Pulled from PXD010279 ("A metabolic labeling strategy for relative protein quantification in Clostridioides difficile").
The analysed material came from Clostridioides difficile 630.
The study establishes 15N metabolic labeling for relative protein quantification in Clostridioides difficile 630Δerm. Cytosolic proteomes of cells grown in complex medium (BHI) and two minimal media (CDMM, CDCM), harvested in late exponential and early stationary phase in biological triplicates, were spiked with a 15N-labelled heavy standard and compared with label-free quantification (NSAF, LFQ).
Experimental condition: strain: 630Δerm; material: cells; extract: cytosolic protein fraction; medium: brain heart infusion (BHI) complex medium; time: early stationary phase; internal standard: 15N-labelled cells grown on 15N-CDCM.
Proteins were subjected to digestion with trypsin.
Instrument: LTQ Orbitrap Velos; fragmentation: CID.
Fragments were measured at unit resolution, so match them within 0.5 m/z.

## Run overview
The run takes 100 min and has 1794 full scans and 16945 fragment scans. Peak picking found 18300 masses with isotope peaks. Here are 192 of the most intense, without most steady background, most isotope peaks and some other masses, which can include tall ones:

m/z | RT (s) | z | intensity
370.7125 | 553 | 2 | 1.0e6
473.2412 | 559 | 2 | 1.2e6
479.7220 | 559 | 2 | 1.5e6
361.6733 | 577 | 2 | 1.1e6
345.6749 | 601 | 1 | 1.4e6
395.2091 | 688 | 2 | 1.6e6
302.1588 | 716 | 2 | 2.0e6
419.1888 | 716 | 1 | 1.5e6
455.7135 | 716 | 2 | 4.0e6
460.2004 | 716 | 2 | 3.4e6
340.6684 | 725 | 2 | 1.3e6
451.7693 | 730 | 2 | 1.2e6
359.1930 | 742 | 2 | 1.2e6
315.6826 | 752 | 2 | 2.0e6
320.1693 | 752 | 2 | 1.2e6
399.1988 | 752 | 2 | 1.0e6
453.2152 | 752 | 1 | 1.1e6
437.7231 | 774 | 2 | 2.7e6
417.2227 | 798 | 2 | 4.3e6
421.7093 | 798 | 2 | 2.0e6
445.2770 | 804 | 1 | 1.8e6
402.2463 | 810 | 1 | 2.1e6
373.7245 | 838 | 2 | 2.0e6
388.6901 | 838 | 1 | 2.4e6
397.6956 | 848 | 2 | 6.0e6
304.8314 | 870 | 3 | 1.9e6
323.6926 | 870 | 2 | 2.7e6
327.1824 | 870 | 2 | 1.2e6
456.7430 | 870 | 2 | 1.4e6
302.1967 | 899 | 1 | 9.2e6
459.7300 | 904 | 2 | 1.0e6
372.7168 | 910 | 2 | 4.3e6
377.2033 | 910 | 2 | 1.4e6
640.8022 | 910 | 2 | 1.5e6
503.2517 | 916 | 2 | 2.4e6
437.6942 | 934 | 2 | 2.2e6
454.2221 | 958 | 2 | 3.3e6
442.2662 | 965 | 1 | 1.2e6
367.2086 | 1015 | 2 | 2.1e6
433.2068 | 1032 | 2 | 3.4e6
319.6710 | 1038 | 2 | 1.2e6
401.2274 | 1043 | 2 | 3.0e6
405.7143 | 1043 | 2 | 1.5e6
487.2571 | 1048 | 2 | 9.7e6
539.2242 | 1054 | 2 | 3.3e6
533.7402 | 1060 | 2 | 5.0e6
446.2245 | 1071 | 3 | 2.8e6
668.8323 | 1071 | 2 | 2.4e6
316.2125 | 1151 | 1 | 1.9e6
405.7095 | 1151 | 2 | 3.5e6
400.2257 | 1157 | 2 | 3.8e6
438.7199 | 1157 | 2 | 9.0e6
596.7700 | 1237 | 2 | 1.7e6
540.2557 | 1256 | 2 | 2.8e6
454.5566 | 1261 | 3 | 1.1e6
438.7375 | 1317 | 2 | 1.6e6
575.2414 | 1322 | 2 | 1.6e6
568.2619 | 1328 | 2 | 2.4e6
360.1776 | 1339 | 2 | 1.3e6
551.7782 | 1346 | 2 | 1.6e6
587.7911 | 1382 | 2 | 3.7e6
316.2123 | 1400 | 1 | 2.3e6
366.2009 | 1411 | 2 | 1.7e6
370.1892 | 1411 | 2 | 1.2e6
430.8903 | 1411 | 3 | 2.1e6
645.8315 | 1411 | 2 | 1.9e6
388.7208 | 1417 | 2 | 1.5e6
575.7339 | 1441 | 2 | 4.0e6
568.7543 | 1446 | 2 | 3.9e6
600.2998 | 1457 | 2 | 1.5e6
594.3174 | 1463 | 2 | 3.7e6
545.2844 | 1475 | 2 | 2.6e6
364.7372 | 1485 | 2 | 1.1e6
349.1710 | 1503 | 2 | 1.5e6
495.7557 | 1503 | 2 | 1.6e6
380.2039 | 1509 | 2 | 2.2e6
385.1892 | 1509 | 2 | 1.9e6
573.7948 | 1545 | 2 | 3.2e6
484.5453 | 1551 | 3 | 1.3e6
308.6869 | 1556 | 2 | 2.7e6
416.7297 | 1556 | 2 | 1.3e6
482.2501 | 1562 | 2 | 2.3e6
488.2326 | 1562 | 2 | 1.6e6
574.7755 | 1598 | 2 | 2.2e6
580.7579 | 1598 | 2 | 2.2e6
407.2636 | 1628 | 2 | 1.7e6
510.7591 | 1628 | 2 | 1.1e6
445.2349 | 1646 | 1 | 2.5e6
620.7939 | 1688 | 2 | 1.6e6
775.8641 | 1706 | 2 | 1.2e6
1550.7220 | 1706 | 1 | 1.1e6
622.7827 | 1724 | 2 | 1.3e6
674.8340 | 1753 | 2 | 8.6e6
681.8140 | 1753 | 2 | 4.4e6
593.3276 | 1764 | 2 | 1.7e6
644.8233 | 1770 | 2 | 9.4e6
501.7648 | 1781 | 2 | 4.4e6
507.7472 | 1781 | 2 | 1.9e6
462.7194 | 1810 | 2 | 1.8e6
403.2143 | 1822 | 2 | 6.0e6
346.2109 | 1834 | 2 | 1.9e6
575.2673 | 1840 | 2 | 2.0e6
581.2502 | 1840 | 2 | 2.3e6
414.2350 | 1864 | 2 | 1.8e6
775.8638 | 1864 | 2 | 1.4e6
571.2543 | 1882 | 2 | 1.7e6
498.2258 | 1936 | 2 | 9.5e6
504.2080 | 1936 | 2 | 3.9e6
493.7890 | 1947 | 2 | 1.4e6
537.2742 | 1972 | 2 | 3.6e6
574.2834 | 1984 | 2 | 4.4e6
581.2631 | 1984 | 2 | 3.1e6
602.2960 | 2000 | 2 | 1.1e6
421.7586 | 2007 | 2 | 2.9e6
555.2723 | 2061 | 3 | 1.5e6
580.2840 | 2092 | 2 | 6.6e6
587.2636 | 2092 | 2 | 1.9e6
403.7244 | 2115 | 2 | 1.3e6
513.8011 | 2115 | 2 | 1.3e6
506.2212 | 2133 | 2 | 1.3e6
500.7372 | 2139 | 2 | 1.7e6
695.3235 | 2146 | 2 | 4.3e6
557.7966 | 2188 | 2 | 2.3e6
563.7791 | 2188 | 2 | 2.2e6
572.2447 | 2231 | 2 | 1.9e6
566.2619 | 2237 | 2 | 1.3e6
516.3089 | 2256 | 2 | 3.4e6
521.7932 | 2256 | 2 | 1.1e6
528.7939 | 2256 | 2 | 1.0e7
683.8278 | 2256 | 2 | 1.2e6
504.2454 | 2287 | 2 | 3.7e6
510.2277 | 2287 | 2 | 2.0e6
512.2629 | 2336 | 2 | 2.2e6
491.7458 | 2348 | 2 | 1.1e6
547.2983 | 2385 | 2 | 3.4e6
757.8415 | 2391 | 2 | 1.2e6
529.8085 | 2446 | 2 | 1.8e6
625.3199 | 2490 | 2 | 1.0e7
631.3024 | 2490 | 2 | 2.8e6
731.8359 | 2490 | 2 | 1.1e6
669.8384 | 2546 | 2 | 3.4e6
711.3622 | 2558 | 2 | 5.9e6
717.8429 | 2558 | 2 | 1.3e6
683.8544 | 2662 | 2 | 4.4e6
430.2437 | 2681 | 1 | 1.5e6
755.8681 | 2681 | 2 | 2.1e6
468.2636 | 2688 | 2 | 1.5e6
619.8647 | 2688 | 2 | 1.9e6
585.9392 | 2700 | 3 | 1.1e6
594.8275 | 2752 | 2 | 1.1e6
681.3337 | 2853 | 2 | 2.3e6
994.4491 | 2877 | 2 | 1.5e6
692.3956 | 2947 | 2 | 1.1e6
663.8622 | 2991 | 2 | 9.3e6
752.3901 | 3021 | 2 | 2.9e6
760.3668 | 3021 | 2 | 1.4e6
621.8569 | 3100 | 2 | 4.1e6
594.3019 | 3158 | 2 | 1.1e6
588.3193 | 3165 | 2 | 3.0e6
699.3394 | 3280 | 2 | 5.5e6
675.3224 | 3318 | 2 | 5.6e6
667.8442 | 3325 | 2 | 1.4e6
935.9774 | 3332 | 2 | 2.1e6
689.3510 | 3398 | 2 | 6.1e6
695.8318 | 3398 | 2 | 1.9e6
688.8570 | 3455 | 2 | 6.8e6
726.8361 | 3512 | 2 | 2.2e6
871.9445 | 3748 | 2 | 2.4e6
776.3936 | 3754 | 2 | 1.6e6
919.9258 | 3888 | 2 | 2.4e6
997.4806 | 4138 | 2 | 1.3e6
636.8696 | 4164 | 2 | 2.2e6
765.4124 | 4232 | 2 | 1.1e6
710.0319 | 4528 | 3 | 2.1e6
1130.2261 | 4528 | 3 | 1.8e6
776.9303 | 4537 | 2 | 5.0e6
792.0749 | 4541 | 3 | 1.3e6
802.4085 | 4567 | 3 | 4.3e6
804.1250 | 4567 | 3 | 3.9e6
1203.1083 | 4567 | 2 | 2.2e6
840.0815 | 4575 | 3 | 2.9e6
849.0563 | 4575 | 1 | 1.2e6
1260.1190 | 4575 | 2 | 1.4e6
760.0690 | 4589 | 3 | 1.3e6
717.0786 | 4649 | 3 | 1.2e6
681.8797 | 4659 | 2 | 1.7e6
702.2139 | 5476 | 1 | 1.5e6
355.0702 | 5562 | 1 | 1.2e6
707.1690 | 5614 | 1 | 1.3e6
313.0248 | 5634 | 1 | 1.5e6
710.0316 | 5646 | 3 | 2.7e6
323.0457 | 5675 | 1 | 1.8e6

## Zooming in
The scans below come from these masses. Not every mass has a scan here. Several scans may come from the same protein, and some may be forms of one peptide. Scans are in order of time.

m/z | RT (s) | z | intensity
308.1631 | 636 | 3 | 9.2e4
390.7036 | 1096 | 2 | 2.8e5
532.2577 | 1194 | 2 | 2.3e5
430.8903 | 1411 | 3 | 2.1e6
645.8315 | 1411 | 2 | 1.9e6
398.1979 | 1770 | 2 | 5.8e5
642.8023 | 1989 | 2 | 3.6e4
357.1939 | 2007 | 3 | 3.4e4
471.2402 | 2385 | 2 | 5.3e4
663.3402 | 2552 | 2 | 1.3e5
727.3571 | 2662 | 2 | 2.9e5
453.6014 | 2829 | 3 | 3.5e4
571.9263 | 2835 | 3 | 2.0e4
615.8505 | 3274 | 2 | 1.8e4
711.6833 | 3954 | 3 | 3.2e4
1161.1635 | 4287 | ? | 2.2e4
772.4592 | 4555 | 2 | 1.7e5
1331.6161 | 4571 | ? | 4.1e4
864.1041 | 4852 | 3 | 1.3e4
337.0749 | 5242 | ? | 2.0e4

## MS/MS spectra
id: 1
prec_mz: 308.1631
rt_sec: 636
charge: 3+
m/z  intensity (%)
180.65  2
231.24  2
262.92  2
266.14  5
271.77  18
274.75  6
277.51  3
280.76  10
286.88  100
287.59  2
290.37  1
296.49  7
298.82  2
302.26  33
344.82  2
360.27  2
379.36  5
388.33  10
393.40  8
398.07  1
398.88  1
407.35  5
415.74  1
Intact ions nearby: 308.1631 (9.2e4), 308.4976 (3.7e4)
Matches: {"M[Oxidation]SNLTGRK": 0.99}
From: Pyruvate:ferredoxin oxidoreductase (pfo, Q183B6)
Ion assignments: 231.24 [y4++]; 344.82 [y6++]; 388.33 [y7++]; 302.26 [p-H2O+++]

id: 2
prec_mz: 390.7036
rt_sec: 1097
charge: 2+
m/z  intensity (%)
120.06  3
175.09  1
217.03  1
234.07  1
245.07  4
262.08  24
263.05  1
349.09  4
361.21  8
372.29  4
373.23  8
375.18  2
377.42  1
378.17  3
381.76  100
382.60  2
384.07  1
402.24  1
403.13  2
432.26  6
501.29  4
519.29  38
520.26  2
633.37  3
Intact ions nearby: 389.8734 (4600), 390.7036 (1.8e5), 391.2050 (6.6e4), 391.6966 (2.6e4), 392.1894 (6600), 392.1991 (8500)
Matches: {"FNSASVR": 0.99}
From: Glycosyltransferase (CD630_02400, Q18CX6)
Ion assignments: 175.09 [y1+]; 361.21 [y3+]; 432.26 [y4+]; 519.29 [y5+]; 633.37 [y6+]; 262.08 [b2+]; 349.09 [b3+]; 501.29 [y5-H2O+]; 245.07 [b2-NH3+]; 403.13 [b4-NH3+]; 234.07 [a2+]; 381.76 [p-H2O++]; 520.26 [y5+ isotope]

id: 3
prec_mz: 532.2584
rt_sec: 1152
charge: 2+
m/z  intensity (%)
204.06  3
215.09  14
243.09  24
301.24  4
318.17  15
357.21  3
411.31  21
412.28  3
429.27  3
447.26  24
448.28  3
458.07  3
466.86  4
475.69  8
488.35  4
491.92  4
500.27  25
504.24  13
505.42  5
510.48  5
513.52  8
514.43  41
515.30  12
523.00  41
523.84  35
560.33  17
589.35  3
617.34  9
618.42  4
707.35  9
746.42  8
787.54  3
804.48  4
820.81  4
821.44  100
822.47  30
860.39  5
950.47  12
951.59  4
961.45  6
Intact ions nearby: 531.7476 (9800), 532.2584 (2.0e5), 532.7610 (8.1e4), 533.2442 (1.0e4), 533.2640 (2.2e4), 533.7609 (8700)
Matches: {"IENM[Oxidation]IENGK": 0.99}
From: Glycosyltransferase (CD630_02400, Q18CX6)
Ion assignments: 204.06 [y2+]; 318.17 [y3+]; 447.26 [y4+]; 560.33 [y5+]; 707.35 [y6+]; 821.44 [y7+]; 411.31 [y7++]; 950.47 [y8+]; 475.69 [y8++]; 243.09 [b2+]; 357.21 [b3+]; 504.24 [b4+]; 617.34 [b5+]; 746.42 [b6+]; 860.39 [b7+]; 301.24 [y3-NH3+]; 429.27 [y4-H2O+]; 589.35 [a5+]; 215.09 [a2+ or y4-H2O++]; 523.00 [p-H2O++]; 448.28 [y4+ isotope]; 505.42 [b4+ isotope]; 618.42 [b5+ isotope]; 822.47 [y7+ isotope]; 951.59 [y8+ isotope]

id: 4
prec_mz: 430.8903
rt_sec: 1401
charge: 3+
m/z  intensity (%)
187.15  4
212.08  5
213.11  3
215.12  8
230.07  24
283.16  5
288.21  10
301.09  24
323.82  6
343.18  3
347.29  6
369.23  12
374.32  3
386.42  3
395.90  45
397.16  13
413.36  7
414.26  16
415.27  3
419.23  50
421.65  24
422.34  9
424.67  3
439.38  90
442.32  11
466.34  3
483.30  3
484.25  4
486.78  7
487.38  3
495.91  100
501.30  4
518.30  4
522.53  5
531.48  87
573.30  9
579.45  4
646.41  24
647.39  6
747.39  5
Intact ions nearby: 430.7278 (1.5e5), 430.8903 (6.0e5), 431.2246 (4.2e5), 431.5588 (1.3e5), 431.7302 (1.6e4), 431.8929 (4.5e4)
Matches: {"DNALSPNHPVAR": 0.99}
From: Pyruvate:ferredoxin oxidoreductase (pfo, Q183B6)
Ion assignments: 442.32 [y4+]; 347.29 [y6++]; 395.90 [y7++]; 439.38 [y8++]; 495.91 [y9++]; 531.48 [y10++]; 230.07 [b2+]; 301.09 [b3+]; 414.26 [b4+]; 501.30 [b5+]; 212.08 [b2-H2O+]; 283.16 [b3-H2O+]; 397.16 [b4-NH3+]; 483.30 [b5-H2O+]; 484.25 [b5-NH3+]; 415.27 [b4+ isotope]

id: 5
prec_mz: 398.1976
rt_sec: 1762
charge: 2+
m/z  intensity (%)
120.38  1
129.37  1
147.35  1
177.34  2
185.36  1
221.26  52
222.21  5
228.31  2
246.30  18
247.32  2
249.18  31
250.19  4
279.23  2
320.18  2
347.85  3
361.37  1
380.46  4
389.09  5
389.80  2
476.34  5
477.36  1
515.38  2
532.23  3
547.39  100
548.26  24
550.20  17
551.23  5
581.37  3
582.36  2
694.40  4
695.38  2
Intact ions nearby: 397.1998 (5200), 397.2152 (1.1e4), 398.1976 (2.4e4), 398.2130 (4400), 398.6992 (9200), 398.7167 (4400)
Matches: {"TFADDVK": 0.99}
From: Glycosyltransferase (CD630_02400, Q18CX6)
Ion assignments: 246.30 [y2+]; 476.34 [y4+]; 547.39 [y5+]; 694.40 [y6+]; 347.85 [y6++]; 249.18 [b2+]; 320.18 [b3+]; 550.20 [b5+]; 532.23 [b5-H2O+]; 221.26 [a2+]; 477.36 [y4+ isotope]; 548.26 [y5+ isotope]; 551.23 [b5+ isotope]; 695.38 [y6+ isotope]

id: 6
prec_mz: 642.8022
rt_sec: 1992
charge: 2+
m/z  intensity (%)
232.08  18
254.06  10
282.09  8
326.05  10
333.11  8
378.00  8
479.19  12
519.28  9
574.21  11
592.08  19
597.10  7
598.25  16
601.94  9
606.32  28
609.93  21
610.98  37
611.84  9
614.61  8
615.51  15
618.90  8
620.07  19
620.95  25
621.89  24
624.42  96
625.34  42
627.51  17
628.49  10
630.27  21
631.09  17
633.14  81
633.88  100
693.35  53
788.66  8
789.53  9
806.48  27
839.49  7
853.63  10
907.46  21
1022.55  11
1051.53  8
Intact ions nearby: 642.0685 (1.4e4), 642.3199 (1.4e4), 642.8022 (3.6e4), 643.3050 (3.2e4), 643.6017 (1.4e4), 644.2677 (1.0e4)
Matches: {"M[Oxidation]DDTLSSSVVSK": 0.99}
From: Recombinase Tn916-like, CTn7-Orf1 (CD630_33700, Q180L7)
Ion assignments: 333.11 [y3+]; 519.28 [y5+]; 606.32 [y6+]; 693.35 [y7+]; 806.48 [y8+]; 907.46 [y9+]; 1022.55 [y10+]; 378.00 [b3+]; 479.19 [b4+]; 592.08 [b5+]; 1051.53 [b10+]; 574.21 [b5-H2O+]; 633.88 [p-H2O++]

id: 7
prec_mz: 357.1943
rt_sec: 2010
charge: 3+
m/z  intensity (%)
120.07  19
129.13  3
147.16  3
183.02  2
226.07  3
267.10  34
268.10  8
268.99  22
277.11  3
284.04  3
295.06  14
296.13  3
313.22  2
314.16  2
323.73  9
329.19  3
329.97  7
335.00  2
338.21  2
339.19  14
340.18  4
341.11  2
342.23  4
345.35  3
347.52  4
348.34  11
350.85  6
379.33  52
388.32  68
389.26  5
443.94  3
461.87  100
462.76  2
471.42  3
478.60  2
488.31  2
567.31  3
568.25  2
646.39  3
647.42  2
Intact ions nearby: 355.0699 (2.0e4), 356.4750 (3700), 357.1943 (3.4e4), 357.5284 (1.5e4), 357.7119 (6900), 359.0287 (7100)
Matches: {"FFESGLNKK": 0.99}
From: Glycosyltransferase (CD630_02400, Q18CX6)
Ion assignments: 147.16 [y1+]; 646.39 [y6+]; 323.73 [y6++]; 388.32 [y7++]; 461.87 [y8++]; 295.06 [b2+]; 379.33 [y7-H2O++]; 277.11 [b2-H2O+]; 267.10 [a2+]; 120.07 [imm(F)]

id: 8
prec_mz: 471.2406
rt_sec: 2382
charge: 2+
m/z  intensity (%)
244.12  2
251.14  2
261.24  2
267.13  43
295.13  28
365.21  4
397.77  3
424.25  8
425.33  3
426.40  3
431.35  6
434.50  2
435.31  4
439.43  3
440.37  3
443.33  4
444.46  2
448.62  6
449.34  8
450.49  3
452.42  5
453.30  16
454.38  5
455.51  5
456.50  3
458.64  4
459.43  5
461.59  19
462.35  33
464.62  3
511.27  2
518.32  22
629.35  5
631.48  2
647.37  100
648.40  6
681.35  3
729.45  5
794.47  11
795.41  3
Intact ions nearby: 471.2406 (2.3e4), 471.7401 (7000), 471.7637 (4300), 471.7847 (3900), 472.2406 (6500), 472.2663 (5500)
Relative to scan 7, this peptide measures about 128.09 Da lighter. The peaks in common include that scan's b2+. Moved by the same mass, divided by the ion's charge: that scan's y6+ to 518.32 (y5+ here), y8++ to 397.77 (y7++ here).
Matches: {"FFESGLNK": 0.99}
From: Glycosyltransferase (CD630_02400, Q18CX6)
Ion assignments: 261.24 [y2+]; 431.35 [y4+]; 518.32 [y5+]; 647.37 [y6+]; 794.47 [y7+]; 397.77 [y7++]; 295.13 [b2+]; 424.25 [b3+]; 511.27 [b4+]; 681.35 [b6+]; 795.41 [b7+]; 244.12 [y2-NH3+]; 629.35 [y6-H2O+]; 267.13 [a2+]; 462.35 [p-H2O++]; 425.33 [b3+ isotope]; 648.40 [y6+ isotope]

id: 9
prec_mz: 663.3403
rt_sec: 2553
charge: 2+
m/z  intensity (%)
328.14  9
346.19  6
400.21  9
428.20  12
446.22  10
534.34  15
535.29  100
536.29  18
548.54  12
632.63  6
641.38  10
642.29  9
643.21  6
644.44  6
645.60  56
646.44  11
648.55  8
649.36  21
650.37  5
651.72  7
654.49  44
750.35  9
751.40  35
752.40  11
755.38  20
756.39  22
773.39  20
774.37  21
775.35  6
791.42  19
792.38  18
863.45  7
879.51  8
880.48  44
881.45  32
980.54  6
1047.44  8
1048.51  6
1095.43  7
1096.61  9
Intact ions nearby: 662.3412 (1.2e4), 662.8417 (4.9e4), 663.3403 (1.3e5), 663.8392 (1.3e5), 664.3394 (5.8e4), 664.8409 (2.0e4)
Matches: unidentified

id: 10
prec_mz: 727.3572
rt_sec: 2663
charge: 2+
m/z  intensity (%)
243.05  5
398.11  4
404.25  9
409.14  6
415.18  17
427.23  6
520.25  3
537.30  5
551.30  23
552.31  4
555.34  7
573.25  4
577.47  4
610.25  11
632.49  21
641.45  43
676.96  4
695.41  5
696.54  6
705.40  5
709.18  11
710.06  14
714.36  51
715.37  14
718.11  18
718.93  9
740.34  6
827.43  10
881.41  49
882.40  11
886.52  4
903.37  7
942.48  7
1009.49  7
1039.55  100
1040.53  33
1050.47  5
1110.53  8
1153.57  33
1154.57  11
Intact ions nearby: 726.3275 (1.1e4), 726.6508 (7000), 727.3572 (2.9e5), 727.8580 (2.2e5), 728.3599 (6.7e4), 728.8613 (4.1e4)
Matches: {"TAQNPDIYFQTR": 0.99}
From: Pyruvate:ferredoxin oxidoreductase (pfo, Q183B6)
Ion assignments: 404.25 [y3+]; 551.30 [y4+]; 714.36 [y5+]; 827.43 [y6+]; 942.48 [y7+]; 1039.55 [y8+]; 520.25 [y8++]; 1153.57 [y9+]; 577.47 [y9++]; 641.45 [y10++]; 676.96 [y11++]; 415.18 [b4+]; 740.34 [b7+]; 903.37 [b8+]; 1050.47 [b9+]; 632.49 [y10-H2O++]; 398.11 [b4-NH3+]; 610.25 [b6-NH3+]; 886.52 [b8-NH3+]; 718.11 [p-H2O++]; 552.31 [y4+ isotope]; 715.37 [y5+ isotope]; 1040.53 [y8+ isotope]; 1154.57 [y9+ isotope]

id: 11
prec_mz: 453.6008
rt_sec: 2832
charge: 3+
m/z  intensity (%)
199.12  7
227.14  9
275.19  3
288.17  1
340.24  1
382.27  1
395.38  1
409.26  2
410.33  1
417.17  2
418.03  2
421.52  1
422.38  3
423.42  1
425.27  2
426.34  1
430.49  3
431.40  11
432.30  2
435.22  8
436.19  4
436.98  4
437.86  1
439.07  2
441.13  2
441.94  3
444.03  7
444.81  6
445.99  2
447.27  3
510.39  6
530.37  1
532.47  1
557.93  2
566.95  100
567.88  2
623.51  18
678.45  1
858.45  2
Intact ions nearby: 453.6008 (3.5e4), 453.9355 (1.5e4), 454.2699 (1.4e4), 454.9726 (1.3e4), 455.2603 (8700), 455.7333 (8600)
Matches: {"ILLESVNLSDKK": 0.90}
From: Glycosyltransferase (CD630_02400, Q18CX6)
Ion assignments: 275.19 [y2+]; 510.39 [y9++]; 566.95 [y10++]; 623.51 [y11++]; 227.14 [b2+]; 441.94 [b8++]; 199.12 [a2+]

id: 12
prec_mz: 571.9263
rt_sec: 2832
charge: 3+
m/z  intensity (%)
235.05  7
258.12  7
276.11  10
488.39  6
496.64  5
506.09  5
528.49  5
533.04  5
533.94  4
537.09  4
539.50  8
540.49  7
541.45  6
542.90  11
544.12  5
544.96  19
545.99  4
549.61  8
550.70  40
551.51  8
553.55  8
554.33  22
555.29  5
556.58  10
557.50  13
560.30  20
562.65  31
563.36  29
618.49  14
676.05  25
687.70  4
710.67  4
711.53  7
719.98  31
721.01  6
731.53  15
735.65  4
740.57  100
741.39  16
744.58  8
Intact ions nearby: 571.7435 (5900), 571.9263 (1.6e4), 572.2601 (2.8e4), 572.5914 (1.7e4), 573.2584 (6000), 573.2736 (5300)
Matches: {"SM[Oxidation]EDFINNIKDDEK": 0.99}
From: Glycosyltransferase (CD630_02400, Q18CX6)
Ion assignments: 276.11 [y2+]; 506.09 [y4+]; 544.96 [y9++]; 618.49 [y10++]; 676.05 [y11++]; 740.57 [y12++]; 235.05 [b2+]; 719.98 [b12++]; 258.12 [y2-H2O+]; 731.53 [y12-H2O++]

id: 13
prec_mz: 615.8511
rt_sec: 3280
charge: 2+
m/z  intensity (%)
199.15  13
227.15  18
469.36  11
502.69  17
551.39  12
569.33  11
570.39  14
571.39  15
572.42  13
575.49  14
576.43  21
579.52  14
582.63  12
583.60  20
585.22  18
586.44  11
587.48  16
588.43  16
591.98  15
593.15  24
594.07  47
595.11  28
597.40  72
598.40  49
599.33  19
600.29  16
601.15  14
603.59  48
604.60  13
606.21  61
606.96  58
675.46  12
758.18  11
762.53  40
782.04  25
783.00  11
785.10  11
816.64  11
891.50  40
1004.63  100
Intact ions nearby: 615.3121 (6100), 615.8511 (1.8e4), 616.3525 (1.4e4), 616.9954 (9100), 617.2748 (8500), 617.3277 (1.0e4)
Matches: {"ILLESVNLSDK": 0.99}
From: Glycosyltransferase (CD630_02400, Q18CX6)
Ion assignments: 576.43 [y5+]; 675.46 [y6+]; 762.53 [y7+]; 891.50 [y8+]; 1004.63 [y9+]; 227.15 [b2+]; 469.36 [b4+]; 199.15 [a2+]; 606.96 [p-H2O++]

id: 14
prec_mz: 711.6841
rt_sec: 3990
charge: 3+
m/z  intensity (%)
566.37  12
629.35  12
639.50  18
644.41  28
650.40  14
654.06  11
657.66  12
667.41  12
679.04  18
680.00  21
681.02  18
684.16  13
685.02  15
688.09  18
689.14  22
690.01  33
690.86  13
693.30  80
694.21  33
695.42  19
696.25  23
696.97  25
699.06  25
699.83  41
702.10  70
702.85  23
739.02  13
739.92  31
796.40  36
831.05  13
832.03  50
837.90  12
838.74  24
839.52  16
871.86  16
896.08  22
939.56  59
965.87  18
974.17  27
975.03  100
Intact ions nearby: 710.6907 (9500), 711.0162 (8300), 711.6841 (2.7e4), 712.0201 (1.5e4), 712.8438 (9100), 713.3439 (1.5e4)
Matches: {"ALASQALSIFGDHQDVM[Dioxidation]AAR": 0.80}
From: Pyruvate:ferredoxin oxidoreductase (pfo, Q183B6), if the peptide is right
Ion assignments: 566.37 [y10++]; 696.25 [y12++]; 739.92 [y13++]; 796.40 [y14++]; 832.03 [y15++]; 896.08 [y16++]; 939.56 [y17++]; 975.03 [y18++]

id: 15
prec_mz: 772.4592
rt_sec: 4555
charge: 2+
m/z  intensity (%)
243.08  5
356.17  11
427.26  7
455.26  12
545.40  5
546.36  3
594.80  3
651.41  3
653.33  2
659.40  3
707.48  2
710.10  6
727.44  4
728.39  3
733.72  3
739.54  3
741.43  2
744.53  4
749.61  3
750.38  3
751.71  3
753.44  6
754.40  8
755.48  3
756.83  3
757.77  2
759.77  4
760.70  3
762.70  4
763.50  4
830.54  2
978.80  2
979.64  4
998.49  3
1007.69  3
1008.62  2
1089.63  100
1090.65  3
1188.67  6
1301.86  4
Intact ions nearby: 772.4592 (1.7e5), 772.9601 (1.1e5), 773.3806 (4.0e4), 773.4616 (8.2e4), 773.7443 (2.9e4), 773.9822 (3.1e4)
Matches: {"LEIVPGYLITNLAK": 0.90}
From: Glycosyltransferase (CD630_02400, Q18CX6)
Ion assignments: 659.40 [y6+]; 1089.63 [y10+]; 545.40 [y10++]; 1188.67 [y11+]; 594.80 [y11++]; 1301.86 [y12+]; 651.41 [y12++]; 243.08 [b2+]; 356.17 [b3+]; 455.26 [b4+]; 998.49 [b9+]; 763.50 [p-H2O++]; 1090.65 [y10+ isotope]

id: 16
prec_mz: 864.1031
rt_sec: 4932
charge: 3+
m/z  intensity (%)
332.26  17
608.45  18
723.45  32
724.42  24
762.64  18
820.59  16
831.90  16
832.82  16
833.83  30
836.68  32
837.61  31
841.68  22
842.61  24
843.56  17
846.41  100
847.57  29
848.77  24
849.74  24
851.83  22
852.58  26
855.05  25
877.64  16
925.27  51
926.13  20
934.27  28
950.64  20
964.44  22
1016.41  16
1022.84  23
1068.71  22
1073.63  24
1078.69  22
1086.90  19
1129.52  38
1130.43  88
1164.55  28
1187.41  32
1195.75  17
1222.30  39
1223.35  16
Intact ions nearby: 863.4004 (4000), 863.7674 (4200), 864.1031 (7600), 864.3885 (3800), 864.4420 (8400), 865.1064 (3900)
Matches: {"YVLIAM[Oxidation]GSVTETIEETIDYLNAK selected as M+1": 0.70}
From: Pyruvate:ferredoxin oxidoreductase (pfo, Q183B6), if the peptide is right
Ion assignments: 332.26 [y3+]; 608.45 [y5+]; 723.45 [y6+]; 836.68 [y7+]; 1195.75 [y10+]; 820.59 [y14++]; 1164.55 [y21++]; 950.64 [b9+]; 762.64 [b14++]; 877.64 [b16++]; 934.27 [b17++]; 1129.52 [b20++]; 1222.30 [b22++]; 925.27 [b17-H2O++]

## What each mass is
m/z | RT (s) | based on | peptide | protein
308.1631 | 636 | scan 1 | M[Oxidation]SNLTGRK | pfo
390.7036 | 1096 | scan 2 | FNSASVR | Glycosyltransferase (Q18CX6)
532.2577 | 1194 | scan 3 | IENM[Oxidation]IENGK | Glycosyltransferase (Q18CX6)
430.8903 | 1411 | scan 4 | DNALSPNHPVAR | pfo
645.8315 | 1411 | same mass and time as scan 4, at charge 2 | DNALSPNHPVAR | pfo
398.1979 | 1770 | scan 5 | TFADDVK | Glycosyltransferase (Q18CX6)
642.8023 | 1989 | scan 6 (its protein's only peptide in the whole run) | M[Oxidation]DDTLSSSVVSK | Recombinase Tn916-like, CTn7-Orf1 (Q180L7) (rests on one peptide)
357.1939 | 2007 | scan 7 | FFESGLNKK | Glycosyltransferase (Q18CX6)
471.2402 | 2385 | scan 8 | FFESGLNK | Glycosyltransferase (Q18CX6)
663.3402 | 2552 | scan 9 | not assigned | -
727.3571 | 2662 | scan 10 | TAQNPDIYFQTR | pfo
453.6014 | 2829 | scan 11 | ILLESVNLSDKK | Glycosyltransferase (Q18CX6)
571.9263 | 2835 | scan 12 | SM[Oxidation]EDFINNIKDDEK | Glycosyltransferase (Q18CX6)
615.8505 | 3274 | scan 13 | ILLESVNLSDK | Glycosyltransferase (Q18CX6)
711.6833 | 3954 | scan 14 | ALASQALSIFGDHQDVM[Dioxidation]AAR (uncertain) | pfo, if the peptide is right
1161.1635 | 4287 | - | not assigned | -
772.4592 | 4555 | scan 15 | LEIVPGYLITNLAK | Glycosyltransferase (Q18CX6)
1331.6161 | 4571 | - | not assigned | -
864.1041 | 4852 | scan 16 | YVLIAM[Oxidation]GSVTETIEETIDYLNAK selected as M+1 (uncertain) | pfo, if the peptide is right
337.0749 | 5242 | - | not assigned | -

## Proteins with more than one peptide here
- Scans 1, 4 and 10: 3 peptides of Pyruvate:ferredoxin oxidoreductase (pfo, Q183B6). These scans cover residues 205-216, 218-229 and 250-257 of its 1179 residues. Scans 14 and 16 may belong here too.
- Scans 2, 3, 5, 7, 8, 11, 12, 13 and 15: 9 peptides of Glycosyltransferase (CD630_02400, Q18CX6). These scans cover residues 99-114, 231-244, 395-408, 520-531, 639-647 and 661-667 of its 713 residues.